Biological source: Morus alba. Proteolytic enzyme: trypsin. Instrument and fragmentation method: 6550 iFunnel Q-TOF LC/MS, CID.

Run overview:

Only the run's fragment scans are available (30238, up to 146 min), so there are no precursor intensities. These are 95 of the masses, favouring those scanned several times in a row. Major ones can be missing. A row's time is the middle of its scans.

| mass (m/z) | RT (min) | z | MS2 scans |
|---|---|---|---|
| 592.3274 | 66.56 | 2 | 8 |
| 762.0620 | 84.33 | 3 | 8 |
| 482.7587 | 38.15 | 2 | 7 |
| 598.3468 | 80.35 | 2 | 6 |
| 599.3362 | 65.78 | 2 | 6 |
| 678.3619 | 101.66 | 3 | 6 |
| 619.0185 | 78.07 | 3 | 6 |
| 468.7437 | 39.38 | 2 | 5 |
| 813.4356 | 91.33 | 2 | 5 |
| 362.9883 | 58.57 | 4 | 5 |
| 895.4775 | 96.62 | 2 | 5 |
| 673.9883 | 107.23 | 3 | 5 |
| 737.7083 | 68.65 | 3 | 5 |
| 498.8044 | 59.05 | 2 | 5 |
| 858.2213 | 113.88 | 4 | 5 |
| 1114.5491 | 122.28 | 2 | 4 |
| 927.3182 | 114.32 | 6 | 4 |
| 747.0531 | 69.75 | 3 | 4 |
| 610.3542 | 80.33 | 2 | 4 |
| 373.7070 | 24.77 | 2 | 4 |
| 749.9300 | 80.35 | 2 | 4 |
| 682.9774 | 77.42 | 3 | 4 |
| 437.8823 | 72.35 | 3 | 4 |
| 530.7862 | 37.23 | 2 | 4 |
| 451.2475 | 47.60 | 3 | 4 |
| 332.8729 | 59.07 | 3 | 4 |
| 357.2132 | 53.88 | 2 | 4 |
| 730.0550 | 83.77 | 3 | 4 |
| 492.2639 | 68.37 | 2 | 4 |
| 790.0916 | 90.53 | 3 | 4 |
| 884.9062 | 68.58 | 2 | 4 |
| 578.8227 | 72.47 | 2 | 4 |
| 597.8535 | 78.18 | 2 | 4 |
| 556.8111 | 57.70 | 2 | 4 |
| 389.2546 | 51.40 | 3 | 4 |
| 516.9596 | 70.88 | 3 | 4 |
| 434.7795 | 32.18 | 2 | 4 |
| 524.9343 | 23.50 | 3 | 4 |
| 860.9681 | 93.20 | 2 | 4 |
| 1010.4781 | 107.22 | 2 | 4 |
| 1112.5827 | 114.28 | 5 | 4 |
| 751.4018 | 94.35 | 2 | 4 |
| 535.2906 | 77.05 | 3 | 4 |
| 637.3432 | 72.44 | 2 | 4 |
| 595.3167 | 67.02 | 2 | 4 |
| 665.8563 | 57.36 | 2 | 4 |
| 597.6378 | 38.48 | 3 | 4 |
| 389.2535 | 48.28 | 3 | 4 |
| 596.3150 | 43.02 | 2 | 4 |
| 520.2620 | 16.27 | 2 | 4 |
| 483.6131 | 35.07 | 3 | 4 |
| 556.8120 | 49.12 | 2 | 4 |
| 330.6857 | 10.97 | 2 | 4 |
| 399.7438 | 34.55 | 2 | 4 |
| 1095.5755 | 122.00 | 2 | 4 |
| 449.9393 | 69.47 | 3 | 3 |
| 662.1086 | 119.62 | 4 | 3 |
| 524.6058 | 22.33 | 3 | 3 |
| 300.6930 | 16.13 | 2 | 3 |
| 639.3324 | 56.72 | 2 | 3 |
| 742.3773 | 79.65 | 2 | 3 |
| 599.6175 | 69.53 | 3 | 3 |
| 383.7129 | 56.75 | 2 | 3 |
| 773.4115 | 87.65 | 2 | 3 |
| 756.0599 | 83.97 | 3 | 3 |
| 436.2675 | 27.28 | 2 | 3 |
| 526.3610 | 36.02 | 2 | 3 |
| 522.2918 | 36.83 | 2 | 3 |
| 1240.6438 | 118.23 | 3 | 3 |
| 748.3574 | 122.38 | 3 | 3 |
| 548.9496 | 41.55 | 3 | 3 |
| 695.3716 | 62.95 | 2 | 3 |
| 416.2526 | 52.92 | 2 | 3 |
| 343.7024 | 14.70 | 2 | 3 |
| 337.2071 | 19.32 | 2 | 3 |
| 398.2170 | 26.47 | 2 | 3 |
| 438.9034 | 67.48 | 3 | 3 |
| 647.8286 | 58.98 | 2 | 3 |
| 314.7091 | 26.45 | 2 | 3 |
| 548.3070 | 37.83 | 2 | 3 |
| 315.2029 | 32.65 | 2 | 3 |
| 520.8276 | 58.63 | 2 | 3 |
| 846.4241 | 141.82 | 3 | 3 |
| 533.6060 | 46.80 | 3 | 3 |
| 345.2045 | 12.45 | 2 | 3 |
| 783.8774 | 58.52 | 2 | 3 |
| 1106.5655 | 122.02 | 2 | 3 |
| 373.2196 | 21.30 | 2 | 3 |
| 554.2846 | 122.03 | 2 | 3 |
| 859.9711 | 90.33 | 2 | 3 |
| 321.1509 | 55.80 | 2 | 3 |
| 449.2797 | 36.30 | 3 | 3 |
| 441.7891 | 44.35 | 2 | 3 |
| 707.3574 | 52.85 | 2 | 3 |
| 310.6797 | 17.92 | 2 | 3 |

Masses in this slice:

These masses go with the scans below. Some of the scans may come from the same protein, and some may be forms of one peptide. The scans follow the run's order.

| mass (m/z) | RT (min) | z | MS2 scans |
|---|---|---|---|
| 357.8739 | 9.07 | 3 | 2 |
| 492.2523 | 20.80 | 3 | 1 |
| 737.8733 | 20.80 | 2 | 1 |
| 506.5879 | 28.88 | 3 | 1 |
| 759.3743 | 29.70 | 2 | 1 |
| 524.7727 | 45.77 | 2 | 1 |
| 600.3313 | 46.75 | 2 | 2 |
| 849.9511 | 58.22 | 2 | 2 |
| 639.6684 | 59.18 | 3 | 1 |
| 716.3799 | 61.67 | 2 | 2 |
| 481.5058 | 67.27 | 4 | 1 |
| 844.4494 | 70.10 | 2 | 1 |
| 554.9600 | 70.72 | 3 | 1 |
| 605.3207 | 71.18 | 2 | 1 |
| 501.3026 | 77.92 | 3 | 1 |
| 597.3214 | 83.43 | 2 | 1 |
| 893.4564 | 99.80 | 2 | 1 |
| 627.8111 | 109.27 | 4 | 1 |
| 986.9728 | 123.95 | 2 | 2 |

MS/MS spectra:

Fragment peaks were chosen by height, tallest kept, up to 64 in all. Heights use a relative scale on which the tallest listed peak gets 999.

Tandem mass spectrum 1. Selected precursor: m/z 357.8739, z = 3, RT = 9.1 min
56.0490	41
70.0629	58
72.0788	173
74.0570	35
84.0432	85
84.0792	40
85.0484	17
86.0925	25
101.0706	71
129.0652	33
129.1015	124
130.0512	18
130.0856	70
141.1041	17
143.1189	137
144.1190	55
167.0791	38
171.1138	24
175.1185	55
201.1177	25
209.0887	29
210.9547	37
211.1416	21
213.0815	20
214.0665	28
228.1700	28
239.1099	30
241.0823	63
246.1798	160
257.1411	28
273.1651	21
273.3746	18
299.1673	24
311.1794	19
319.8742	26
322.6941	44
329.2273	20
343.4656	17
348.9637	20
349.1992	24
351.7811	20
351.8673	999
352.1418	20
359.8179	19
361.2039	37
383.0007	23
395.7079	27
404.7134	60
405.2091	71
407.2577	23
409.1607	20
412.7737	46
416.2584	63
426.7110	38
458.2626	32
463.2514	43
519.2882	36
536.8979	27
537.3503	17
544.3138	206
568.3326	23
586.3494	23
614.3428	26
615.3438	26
Identified fragments:
mz,ion
70.0629,imm(P)
72.0788,imm(V)
84.0432,imm(E-H2O)
84.0792,imm(K-NH3)
129.1015,y1-H2O+
130.0856,y1-NH3+
228.1700,y2-H2O+
241.0823,b2-H2O+
246.1798,y2+
299.1673,b5-NH3++
351.8673,prec-H2O+++
361.2039,y3+
404.7134,b7-H2O++
405.2091,b7-NH3++
407.2577,y7++
458.2626,y4+
463.2514,b8++
568.3326,y5-H2O+
586.3494,y5+
614.3428,b5+
Best match: EEVKKPDVK (99%)
Source protein: SHSP domain-containing protein (L484_006026, W9QE87, Morus notabilis)

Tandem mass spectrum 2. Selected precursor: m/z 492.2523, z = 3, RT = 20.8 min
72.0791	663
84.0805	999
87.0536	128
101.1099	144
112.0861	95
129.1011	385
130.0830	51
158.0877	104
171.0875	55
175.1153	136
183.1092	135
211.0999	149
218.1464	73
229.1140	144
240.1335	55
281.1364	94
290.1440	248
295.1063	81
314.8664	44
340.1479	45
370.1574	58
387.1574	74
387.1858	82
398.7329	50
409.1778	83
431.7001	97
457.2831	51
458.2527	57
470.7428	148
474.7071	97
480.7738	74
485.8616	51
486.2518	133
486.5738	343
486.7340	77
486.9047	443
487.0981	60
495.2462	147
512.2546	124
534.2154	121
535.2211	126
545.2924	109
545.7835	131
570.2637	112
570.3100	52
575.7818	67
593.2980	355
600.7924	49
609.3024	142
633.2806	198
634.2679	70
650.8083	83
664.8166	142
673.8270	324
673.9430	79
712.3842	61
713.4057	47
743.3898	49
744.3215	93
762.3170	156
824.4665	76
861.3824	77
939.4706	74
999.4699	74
Identified fragments:
mz,ion
72.0791,imm(V)
84.0805,imm(K-NH3)
112.0861,imm(R-NH3)
175.1153,y1+
240.1335,b2-H2O+
290.1440,y2+
370.1574,b3-NH3+
387.1574,y3-H2O+
387.1858,b3+
486.2518,b4+
486.5738,prec-NH3+++
486.7340,y8-NH3++
486.9047,prec-NH3+++ 13C
495.2462,y8++
534.2154,y4+
593.2980,b10++
600.7924,y10-NH3++
609.3024,y10++
633.2806,y5+
650.8083,b11++
664.8166,y11-H2O++
673.8270,y11++
713.4057,b6+
744.3215,y6-H2O+
762.3170,y6+
861.3824,y7+
Best match: KEEVKVEVEDDR (99%)
Source protein: SHSP domain-containing protein (L484_006026, W9QE87, Morus notabilis)

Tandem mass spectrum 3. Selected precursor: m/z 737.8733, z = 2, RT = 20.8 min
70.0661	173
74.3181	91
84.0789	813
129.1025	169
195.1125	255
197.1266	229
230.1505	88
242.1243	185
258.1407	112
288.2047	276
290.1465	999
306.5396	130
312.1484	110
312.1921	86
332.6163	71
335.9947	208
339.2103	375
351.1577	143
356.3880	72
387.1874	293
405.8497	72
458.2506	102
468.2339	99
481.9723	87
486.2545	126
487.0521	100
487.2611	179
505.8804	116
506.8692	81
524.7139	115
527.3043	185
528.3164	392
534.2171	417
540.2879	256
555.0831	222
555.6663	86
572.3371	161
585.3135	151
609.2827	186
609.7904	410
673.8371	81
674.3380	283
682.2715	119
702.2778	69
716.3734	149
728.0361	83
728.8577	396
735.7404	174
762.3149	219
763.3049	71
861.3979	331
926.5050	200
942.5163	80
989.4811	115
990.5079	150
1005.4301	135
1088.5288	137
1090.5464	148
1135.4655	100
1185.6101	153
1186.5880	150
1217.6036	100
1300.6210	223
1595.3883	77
Same neutral mass as scan 2, at another charge and at about the same time. The peaks in common include that scan's b3+, b4+, y2+, y4+, y6+, y7+ and y11++.
Identified fragments:
mz,ion
230.1505,a2+
258.1407,b2+
290.1465,y2+
387.1874,b3+
486.2545,b4+
534.2171,y4+
673.8371,y11++
728.8577,prec-H2O++
762.3149,y6+
861.3979,y7+
989.4811,y8+
1185.6101,b10+
1217.6036,y10+
1300.6210,b11+
Best match: KEEVKVEVEDDR (99%)
Source protein: SHSP domain-containing protein (L484_006026, W9QE87, Morus notabilis)

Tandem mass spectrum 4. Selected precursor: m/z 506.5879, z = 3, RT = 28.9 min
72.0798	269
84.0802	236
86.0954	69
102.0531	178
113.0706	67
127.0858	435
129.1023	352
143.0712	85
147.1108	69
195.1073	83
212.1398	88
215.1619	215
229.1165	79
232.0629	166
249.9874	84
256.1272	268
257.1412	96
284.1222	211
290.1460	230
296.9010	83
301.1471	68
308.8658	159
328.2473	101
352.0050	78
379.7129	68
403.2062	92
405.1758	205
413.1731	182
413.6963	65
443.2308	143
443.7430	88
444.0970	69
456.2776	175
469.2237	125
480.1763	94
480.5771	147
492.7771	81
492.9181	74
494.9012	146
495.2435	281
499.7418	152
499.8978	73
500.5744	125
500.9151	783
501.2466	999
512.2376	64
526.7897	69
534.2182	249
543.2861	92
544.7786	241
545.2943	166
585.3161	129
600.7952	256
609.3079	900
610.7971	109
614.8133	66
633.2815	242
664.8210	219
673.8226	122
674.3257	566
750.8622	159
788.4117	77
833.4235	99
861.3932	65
Relative to scan 2, the neutral mass is about 43.01 Da heavier. The peaks in common include scan 2's y2+, y4+, y5+, y7+, y8++, y10++ and y11++. Moved by the same mass, divided by the ion's charge: scan 2's b10++ to 614.8133.
Identified fragments:
mz,ion
72.0798,imm(V)
84.0802,imm(K-NH3)
229.1165,int. EV
256.1272,b4-H2O++
284.1222,b2-NH3+
290.1460,y2+
301.1471,b2+
405.1758,y3+
413.1731,b3-NH3+
443.2308,b7++
456.2776,int. EVKV
492.7771,b8++
495.2435,y8++
500.5744,prec-H2O+++
500.9151,prec-NH3+++
501.2466,prec-NH3+++ 13C
512.2376,b4-NH3+
534.2182,y4+
544.7786,y9++
600.7952,y10-NH3++
609.3079,y10++
614.8133,b10++
633.2815,y5+
664.8210,y11-H2O++
673.8226,y11++
861.3932,y7+
Best match: K[Carbamyl]EEVKVEVEDDR (80%)
Source protein: SHSP domain-containing protein (L484_006026, W9QE87, Morus notabilis), if the peptide is right

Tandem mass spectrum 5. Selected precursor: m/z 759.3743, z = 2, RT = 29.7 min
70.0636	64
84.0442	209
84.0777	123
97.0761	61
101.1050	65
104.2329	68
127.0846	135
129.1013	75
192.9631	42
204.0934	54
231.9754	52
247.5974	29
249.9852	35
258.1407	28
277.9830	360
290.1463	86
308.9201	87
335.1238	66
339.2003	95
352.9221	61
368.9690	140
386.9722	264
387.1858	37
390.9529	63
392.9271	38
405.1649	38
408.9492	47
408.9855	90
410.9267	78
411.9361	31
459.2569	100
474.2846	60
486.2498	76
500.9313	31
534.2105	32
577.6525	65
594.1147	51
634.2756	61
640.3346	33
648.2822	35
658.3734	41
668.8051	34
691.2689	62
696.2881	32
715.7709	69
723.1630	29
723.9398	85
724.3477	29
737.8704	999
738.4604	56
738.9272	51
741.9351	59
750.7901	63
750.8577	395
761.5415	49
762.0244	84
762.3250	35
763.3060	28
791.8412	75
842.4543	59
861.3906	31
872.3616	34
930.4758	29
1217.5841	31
Identified fragments:
mz,ion
84.0442,imm(E-H2O)
101.1050,a1+
258.1407,b2+
290.1463,y2+
387.1858,b3+
405.1649,y3+
486.2498,b4+
534.2105,y4+
640.3346,b5-NH3+
750.8577,prec-NH3++
762.3250,y6+
861.3906,y7+
Best match: KEEVK[Carbamyl]VEVEDDR (40%)
Source protein: SHSP domain-containing protein (L484_006026, W9QE87, Morus notabilis), if the peptide is right

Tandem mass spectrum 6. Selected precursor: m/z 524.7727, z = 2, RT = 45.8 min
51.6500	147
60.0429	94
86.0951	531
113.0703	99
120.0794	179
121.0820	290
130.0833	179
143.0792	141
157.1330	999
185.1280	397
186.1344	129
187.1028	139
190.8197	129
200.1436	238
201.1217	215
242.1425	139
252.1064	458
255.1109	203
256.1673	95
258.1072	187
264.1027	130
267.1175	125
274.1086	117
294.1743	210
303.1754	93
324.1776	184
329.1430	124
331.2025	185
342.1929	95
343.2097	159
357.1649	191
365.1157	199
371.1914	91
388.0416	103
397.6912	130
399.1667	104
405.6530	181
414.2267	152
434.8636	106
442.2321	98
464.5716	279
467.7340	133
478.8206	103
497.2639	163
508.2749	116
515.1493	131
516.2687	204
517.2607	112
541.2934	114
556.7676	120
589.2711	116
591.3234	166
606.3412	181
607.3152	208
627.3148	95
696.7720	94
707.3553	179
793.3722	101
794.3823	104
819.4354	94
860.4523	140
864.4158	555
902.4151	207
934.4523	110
Identified fragments:
mz,ion
86.0951,imm(L/I)
120.0794,imm(F)
157.1330,a2+
185.1280,b2+
256.1673,b3+
258.1072,int. AGE
371.1914,int. IAGE
442.2321,b5+
516.2687,prec-NH3++
541.2934,b6+
607.3152,y5+
793.3722,y7+
794.3823,y7+ 13C
864.4158,y8+
Best match: AIAGEVFDAR (90%)
Source protein: Heterogeneous nuclear ribonucleoprotein F (L484_015297, W9RTH9, Morus notabilis)

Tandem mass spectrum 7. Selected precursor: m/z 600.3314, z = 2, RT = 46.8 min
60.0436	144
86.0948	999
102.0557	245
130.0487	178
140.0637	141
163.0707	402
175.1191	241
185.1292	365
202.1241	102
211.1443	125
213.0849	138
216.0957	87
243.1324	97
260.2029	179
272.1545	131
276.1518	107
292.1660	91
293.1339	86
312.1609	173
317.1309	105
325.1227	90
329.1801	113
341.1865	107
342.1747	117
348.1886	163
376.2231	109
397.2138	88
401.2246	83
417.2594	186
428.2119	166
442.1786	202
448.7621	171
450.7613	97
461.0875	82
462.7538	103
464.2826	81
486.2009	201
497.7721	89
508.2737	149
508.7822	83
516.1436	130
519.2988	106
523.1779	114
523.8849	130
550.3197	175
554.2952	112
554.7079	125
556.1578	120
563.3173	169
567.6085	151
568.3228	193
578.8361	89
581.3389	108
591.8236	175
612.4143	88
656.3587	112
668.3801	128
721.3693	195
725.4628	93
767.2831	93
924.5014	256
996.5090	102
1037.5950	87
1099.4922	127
Identified fragments: nothing assigned
Best match: no reliable match

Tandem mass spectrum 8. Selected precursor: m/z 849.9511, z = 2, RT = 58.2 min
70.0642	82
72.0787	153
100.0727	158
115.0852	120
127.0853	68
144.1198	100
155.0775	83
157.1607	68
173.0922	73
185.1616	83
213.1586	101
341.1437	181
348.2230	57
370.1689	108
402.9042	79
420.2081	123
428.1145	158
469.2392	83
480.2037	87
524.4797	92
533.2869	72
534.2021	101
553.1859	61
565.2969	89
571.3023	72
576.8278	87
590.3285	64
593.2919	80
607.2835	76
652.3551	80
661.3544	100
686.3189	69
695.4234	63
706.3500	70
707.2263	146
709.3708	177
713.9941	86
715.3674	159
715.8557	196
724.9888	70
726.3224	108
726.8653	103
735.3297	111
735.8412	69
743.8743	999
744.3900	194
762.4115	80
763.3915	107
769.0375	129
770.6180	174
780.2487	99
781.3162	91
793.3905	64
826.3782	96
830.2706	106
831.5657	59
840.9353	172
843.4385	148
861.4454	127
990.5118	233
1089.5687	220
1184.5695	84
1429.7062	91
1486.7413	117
Identified fragments:
mz,ion
70.0642,imm(P)
72.0787,imm(V)
185.1616,a2+
213.1586,b2+
341.1437,int. PNE
420.2081,y4+
533.2869,y5+
593.2919,b6-NH3+
661.3544,y6+
706.3500,y13-H2O++
715.3674,y13++
743.8743,y14++
744.3900,y7-H2O+
762.4115,y7+
840.9353,prec-H2O++
990.5118,y9+
1089.5687,y10+
1429.7062,y13+
1486.7413,y14+
Best match: LVGPNEVEVTQLDGTK (99%)
Source protein: Glutathione reductase (GR, A0A6G8IU05, Morus alba)

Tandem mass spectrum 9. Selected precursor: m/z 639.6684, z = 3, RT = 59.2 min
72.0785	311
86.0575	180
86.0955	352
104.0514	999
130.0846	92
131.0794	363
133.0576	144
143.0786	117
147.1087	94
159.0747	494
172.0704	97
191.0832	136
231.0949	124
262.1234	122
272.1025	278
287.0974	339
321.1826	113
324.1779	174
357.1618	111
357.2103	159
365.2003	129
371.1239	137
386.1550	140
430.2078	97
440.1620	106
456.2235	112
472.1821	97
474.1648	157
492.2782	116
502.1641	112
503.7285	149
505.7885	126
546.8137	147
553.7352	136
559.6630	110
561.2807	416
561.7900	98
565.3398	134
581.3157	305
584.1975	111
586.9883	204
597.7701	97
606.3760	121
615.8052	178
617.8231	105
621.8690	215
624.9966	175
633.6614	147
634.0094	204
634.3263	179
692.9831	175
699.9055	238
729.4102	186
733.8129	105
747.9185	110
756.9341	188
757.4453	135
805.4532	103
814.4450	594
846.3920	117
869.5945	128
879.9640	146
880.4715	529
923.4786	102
Identified fragments:
mz,ion
72.0785,imm(V)
86.0955,imm(L/I)
104.0514,imm(M)
130.0846,y1-NH3+
131.0794,a2+
159.0747,b2+
172.0704,int. NG
262.1234,a3+
272.1025,b3-H2O+
287.0974,int. DNG
357.2103,y3-H2O+
502.1641,b5-NH3+
505.7885,y9-H2O++
621.8690,y11++
633.6614,prec-H2O+++
699.9055,y13++
729.4102,y6+
747.9185,y14-H2O++
756.9341,y14++
805.4532,y15-H2O++
814.4450,y15++
879.9640,y16++
923.4786,y17++
Best match: ASMDNGVLTVTVPKEEVK (90%)
Source protein: SHSP domain-containing protein (L484_006026, W9QE87, Morus notabilis)

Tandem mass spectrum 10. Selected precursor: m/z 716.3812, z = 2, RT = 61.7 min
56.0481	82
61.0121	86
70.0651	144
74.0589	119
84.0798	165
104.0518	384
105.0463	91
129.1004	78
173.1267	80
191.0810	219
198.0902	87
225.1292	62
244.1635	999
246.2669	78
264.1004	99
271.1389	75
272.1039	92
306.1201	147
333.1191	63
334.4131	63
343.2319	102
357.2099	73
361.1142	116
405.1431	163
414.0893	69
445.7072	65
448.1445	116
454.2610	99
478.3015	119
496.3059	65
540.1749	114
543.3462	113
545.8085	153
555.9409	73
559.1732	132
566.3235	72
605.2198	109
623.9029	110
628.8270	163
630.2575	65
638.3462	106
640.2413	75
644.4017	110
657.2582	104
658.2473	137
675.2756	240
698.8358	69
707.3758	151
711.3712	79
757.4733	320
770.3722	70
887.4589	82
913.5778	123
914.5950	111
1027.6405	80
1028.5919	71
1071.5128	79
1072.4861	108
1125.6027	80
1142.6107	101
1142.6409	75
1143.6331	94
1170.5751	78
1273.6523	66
Identified fragments:
mz,ion
70.0651,imm(P)
74.0589,imm(T)
84.0798,imm(K-NH3)
104.0518,imm(M)
129.1004,y1-H2O+
244.1635,y2+
271.1389,int. NGV
272.1039,b3-H2O+
343.2319,y3+
361.1142,int. MDN
405.1431,b4+
543.3462,y5+
559.1732,b6-NH3+
628.8270,y12-NH3++
644.4017,y6+
657.2582,b7-H2O+
658.2473,b7-NH3+
675.2756,b7+
707.3758,prec-H2O++
757.4733,y7+
913.5778,y9+
1071.5128,b11-H2O+
1072.4861,b11-NH3+
1125.6027,y11-NH3+
1142.6409,y11+
1170.5751,b12-H2O+
Best match: ASMDNGVLTVTVPK (99%)
Source protein: SHSP domain-containing protein (L484_006026, W9QE87, Morus notabilis)

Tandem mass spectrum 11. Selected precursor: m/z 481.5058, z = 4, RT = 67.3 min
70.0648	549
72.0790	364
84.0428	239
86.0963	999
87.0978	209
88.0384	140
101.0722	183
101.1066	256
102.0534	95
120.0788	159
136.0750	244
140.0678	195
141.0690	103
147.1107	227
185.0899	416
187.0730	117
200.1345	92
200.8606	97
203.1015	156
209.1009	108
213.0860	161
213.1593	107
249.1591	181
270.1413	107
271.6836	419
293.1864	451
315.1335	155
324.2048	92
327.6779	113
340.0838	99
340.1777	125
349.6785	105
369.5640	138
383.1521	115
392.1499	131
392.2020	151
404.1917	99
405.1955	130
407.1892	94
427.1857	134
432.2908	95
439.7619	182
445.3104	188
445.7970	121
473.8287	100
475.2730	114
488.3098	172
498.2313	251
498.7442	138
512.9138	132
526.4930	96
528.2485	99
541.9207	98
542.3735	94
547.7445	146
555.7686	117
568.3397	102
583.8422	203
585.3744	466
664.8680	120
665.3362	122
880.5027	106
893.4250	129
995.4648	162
Identified fragments:
mz,ion
70.0648,imm(P)
72.0790,imm(V)
84.0428,imm(E-H2O)
86.0963,imm(L/I)
88.0384,imm(D)
101.1066,imm(K)
102.0534,a1+
120.0788,imm(F)
147.1107,y1+
203.1015,a2+
213.0860,b2-H2O+
293.1864,y5++
488.3098,y4+
555.7686,b10++
568.3397,y5-NH3+
585.3744,y5+
893.4250,b8-H2O+
Best match: ETPEAHVFQADLPGLK[Carbamyl]K (25%) / ETPEAHVFQADLPGLKK[Carbamyl] (15%)
Source protein: SHSP domain-containing protein (L484_006026, W9QE87, Morus notabilis), if the peptide is right

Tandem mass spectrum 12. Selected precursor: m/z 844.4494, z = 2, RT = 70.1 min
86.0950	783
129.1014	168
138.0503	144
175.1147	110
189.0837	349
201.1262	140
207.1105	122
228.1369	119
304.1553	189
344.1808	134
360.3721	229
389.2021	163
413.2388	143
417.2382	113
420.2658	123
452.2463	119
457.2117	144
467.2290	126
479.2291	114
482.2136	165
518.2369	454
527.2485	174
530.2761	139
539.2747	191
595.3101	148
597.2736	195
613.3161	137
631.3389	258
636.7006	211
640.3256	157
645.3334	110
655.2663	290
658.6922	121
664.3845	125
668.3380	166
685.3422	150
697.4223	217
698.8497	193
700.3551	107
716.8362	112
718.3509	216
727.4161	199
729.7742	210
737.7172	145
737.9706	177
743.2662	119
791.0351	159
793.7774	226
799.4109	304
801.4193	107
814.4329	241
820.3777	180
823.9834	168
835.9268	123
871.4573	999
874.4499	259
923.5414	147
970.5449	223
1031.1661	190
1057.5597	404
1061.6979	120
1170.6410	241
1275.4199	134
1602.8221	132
Identified fragments:
mz,ion
86.0950,imm(L/I)
175.1147,y1+
189.0837,b2+
304.1553,y2+
389.2021,b4+
417.2382,y3+
518.2369,b5+
613.3161,b6-H2O+
631.3389,b6+
685.3422,y13-NH3++
700.3551,b7-H2O+
718.3509,b7+
727.4161,y6+
799.4109,b8-H2O+
814.4329,y7+
835.9268,prec-NH3++
871.4573,y8+
874.4499,b9+
970.5449,y9+
1057.5597,y10+
1170.6410,y11+
Best match: TSLSELSVGSPVNLER (99%)
Source protein: Riboflavin synthase (L484_009818, W9STD1, Morus notabilis)

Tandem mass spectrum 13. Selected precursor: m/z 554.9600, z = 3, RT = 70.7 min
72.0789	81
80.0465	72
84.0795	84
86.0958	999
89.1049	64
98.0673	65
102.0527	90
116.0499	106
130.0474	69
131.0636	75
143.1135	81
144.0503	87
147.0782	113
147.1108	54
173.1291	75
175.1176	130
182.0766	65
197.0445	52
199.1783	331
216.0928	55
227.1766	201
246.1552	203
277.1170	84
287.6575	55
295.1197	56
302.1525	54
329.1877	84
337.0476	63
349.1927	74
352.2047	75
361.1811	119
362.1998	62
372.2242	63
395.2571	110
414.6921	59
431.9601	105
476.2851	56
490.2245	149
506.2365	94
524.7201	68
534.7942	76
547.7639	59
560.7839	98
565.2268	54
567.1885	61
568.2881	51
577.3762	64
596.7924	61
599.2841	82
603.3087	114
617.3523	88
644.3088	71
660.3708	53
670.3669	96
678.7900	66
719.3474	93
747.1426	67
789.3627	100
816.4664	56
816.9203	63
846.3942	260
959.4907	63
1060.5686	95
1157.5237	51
Identified fragments:
mz,ion
72.0789,imm(V)
86.0958,imm(L/I)
175.1176,y1+
199.1783,a2+
227.1766,b2+
246.1552,y2+
302.1525,y5++
361.1811,y3+
414.6921,y8-H2O++
490.2245,y4+
603.3087,y5+
789.3627,y7+
846.3942,y8+
959.4907,y9+
1060.5686,b11+
1157.5237,y12-NH3+
Best match: ILVYGASLGGEIEDAR (99%)
Source protein: Glutathione reductase (GR, A0A6G8IU05, Morus alba)

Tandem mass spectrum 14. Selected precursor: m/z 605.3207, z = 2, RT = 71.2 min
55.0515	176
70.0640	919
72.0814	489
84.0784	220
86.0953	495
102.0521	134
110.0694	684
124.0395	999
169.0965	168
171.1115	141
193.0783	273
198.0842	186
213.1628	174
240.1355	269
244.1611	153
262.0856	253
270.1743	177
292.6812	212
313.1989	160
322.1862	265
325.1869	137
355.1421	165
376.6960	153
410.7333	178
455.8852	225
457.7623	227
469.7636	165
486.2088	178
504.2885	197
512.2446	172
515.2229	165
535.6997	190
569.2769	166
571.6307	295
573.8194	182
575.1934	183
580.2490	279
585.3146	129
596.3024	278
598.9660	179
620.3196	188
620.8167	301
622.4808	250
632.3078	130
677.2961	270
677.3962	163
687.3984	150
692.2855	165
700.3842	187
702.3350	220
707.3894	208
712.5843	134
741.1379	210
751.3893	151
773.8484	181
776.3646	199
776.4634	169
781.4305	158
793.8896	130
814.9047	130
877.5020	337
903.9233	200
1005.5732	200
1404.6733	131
Identified fragments:
mz,ion
72.0814,imm(V)
86.0953,imm(L/I)
262.0856,b3+
322.1862,y2+
515.2229,b6-H2O+
677.3962,y5+
776.4634,y6+
877.5020,y7+
1005.5732,y9+
Best match: GM[Oxidation]GATVELLFR (99%)
Source protein: Glutathione reductase (GR, A0A6G8IU05, Morus alba)

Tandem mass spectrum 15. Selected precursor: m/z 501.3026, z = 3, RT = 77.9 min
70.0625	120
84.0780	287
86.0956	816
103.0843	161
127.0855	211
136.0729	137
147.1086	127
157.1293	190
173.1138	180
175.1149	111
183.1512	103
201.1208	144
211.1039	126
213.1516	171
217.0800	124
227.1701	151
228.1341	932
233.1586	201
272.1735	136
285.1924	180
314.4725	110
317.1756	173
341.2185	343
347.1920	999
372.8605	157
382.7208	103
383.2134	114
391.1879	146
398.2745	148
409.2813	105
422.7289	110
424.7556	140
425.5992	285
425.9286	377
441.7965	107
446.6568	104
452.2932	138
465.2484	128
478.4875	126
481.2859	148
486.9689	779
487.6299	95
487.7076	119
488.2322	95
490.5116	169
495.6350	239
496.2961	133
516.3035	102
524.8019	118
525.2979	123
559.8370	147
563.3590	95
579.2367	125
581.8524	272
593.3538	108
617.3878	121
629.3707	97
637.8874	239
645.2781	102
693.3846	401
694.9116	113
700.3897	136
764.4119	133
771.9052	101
Identified fragments:
mz,ion
70.0625,imm(P)
86.0956,imm(L/I)
173.1138,y3++
211.1039,b2-NH3+
228.1341,b2+
341.2185,b3+
347.1920,y7++
398.2745,int. LLK[Carbamyl]
465.2484,y4-NH3+
495.6350,prec-NH3+++
524.8019,y10++
629.3707,y12-NH3++
637.8874,y12++
693.3846,y7+
694.9116,y13++
764.4119,y8+
Best match: LNLLK[Carbamyl]LAPGGHLGR (80%)
Source protein: 60S ribosomal protein L4 (L484_003849, W9S2S7, Morus notabilis), if the peptide is right

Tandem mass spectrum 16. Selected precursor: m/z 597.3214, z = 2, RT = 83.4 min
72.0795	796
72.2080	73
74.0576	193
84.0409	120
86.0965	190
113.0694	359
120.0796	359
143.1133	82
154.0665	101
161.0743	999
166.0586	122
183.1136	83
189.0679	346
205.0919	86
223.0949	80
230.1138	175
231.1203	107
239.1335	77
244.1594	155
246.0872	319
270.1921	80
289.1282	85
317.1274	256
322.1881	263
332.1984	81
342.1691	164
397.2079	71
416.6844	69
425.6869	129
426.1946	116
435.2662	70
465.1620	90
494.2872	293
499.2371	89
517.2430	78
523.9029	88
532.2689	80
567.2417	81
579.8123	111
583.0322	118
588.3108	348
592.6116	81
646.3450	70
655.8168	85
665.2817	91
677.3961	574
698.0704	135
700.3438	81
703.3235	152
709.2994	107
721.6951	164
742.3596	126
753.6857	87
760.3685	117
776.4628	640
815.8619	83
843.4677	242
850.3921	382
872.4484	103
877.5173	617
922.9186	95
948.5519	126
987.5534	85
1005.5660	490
Against scan 14, this peptide measures about 16.00 Da lighter. Shared peaks include scan 14's y2+, y5+, y6+, y7+ and y9+. Moved by the same mass: scan 14's b3+ to 246.0872.
Identified fragments:
mz,ion
72.0795,imm(V)
86.0965,imm(L/I)
120.0796,imm(F)
161.0743,a2+
189.0679,b2+
230.1138,int. GAT
246.0872,b3+
317.1274,b4+
322.1881,y2+
435.2662,y3+
494.2872,y9-H2O++
499.2371,b6-H2O+
517.2430,b6+
588.3108,prec-H2O++
677.3961,y5+
776.4628,y6+
872.4484,b9+
877.5173,y7+
948.5519,y8+
987.5534,y9-H2O+
1005.5660,y9+
Best match: GMGATVELLFR (99%)
Source protein: Glutathione reductase (GR, A0A6G8IU05, Morus alba)

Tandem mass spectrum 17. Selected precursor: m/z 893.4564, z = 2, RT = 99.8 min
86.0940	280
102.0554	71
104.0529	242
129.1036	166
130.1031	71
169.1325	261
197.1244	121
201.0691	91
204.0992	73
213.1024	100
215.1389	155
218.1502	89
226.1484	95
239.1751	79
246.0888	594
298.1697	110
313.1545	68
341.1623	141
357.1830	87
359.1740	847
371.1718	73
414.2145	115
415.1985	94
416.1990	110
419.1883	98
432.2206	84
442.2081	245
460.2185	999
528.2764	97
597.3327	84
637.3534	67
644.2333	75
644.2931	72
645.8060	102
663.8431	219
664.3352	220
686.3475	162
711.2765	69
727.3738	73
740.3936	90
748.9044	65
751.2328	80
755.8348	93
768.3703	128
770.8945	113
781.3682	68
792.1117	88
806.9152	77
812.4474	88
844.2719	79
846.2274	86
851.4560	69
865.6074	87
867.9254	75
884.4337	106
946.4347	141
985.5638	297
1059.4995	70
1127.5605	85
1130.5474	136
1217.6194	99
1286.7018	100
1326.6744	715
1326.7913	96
Identified fragments:
mz,ion
86.0940,imm(L/I)
102.0554,imm(E)
104.0529,imm(M)
215.1389,int. LT
218.1502,y2+
246.0888,b2+
341.1623,b3-H2O+
359.1740,b3+
442.2081,b4-H2O+
460.2185,b4+
528.2764,y4+
663.8431,y12++
686.3475,y6+
727.3738,b7+
770.8945,y14++
884.4337,prec-H2O++
946.4347,y8+
1059.4995,y9+
1130.5474,y10+
1326.6744,y12+
Best match: MNLTPVALMEGTYFAK (99%)
Source protein: Glutathione reductase (GR, A0A6G8IU05, Morus alba)

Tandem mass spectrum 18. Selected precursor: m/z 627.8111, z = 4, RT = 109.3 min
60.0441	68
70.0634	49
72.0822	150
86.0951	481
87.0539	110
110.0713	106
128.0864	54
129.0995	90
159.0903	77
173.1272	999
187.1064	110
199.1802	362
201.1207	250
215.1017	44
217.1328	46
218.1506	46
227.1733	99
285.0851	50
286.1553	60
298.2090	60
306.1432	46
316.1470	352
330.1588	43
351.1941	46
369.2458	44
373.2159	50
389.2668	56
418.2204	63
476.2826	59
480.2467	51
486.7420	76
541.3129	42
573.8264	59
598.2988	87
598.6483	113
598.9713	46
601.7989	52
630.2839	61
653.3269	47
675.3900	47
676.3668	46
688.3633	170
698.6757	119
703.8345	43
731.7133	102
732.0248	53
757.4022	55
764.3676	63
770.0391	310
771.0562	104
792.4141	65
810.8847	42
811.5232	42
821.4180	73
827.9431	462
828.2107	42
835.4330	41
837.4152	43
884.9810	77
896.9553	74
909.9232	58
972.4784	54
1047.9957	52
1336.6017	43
Identified fragments:
mz,ion
60.0441,a1+
70.0634,imm(P)
72.0822,imm(V)
86.0951,imm(L/I)
110.0713,imm(H)
159.0903,imm(W)
173.1272,a2+
187.1064,int. SV
201.1207,b2+
215.1017,int. DV
286.1553,int. VW
316.1470,b3+
418.2204,y7++
486.7420,y8++
598.2988,y15+++
653.3269,y11++
688.3633,y6+
698.6757,y17+++
770.0391,y19+++
835.4330,y7+
837.4152,b14++
896.9553,y15++
972.4784,y8+
Best match: SLDVWDPFKDFSVHFPSELSR (85%)
Source protein: SHSP domain-containing protein (L484_006026, W9QE87, Morus notabilis)

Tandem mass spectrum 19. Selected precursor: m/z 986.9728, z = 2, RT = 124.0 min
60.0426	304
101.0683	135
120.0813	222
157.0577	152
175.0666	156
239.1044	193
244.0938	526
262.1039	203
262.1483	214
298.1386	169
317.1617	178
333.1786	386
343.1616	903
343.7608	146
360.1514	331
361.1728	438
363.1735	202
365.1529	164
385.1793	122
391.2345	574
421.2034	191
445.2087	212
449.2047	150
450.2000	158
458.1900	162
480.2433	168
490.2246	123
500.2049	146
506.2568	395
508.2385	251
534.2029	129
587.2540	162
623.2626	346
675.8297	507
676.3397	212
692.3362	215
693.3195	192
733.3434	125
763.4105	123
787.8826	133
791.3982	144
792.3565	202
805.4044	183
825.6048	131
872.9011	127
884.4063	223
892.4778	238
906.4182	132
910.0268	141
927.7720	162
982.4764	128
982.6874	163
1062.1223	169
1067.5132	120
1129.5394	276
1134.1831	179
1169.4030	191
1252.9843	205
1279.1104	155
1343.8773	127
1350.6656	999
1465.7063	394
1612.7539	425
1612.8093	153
Identified fragments:
mz,ion
120.0813,imm(F)
157.0577,b2-H2O+
244.0938,b3-H2O+
262.1039,b3+
343.1616,b4-H2O+
360.1514,int. FDP
361.1728,b4+
391.2345,y3+
421.2034,int. SSVF
480.2433,a5+
490.2246,b5-H2O+
506.2568,y4+
508.2385,b5+
623.2626,b6+
675.8297,y11++
692.3362,y5+
733.3434,y12++
791.3982,y6+
906.4182,y7+
1067.5132,b10+
1350.6656,y11+
1465.7063,y12+
1612.7539,y13+
Best match: SSSVFDPFSLDVWDPFK (99%)
Source protein: SHSP domain-containing protein (L484_006026, W9QE87, Morus notabilis)

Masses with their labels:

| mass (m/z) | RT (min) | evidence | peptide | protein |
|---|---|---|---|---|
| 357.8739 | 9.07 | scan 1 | EEVKKPDVK | SHSP domain-containing protein (W9QE87) |
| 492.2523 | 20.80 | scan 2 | KEEVKVEVEDDR | SHSP domain-containing protein (W9QE87) |
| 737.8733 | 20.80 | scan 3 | KEEVKVEVEDDR | SHSP domain-containing protein (W9QE87) |
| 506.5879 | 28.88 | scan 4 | K[Carbamyl]EEVKVEVEDDR (uncertain) | SHSP domain-containing protein (W9QE87), if the peptide is right |
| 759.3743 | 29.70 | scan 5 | KEEVK[Carbamyl]VEVEDDR (only a guess) | SHSP domain-containing protein (W9QE87), if the peptide is right |
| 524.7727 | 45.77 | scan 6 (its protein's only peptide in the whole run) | AIAGEVFDAR | Heterogeneous nuclear ribonucleoprotein F (W9RTH9) (rests on one peptide) |
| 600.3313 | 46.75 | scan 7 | unknown | - |
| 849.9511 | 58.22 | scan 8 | LVGPNEVEVTQLDGTK | Glutathione reductase (A0A6G8IU05) |
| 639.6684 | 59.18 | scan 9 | ASMDNGVLTVTVPKEEVK | SHSP domain-containing protein (W9QE87) |
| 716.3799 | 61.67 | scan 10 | ASMDNGVLTVTVPK | SHSP domain-containing protein (W9QE87) |
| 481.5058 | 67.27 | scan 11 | ETPEAHVFQADLPGLK[Carbamyl]K (only a guess) | SHSP domain-containing protein (W9QE87), if the peptide is right |
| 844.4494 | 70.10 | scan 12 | TSLSELSVGSPVNLER | Riboflavin synthase (W9STD1) |
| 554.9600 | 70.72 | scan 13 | ILVYGASLGGEIEDAR | Glutathione reductase (A0A6G8IU05) |
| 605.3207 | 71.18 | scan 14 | GM[Oxidation]GATVELLFR | Glutathione reductase (A0A6G8IU05) |
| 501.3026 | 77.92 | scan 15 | LNLLK[Carbamyl]LAPGGHLGR (uncertain) | 60S ribosomal protein L4 (W9S2S7), if the peptide is right |
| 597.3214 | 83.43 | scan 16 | GMGATVELLFR | Glutathione reductase (A0A6G8IU05) |
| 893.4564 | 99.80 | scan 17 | MNLTPVALMEGTYFAK | Glutathione reductase (A0A6G8IU05) |
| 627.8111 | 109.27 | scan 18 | SLDVWDPFKDFSVHFPSELSR | SHSP domain-containing protein (W9QE87) |
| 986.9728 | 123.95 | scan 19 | SSSVFDPFSLDVWDPFK | SHSP domain-containing protein (W9QE87) |

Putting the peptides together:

- Scans 1, 2, 3, 9, 10, 18 and 19: 6 peptides of SHSP domain-containing protein (L484_006026, W9QE87, Morus notabilis). These scans cover residues 13-41, 71-82 and 128-150 of its 156 residues. Scans 4, 5 and 11 may belong here too.
- Scans 8, 13, 14, 16 and 17: 4 peptides of Glutathione reductase (GR, A0A6G8IU05, Morus alba). These scans cover residues 80-95, 145-160, 221-231 and 340-355 of its 496 residues.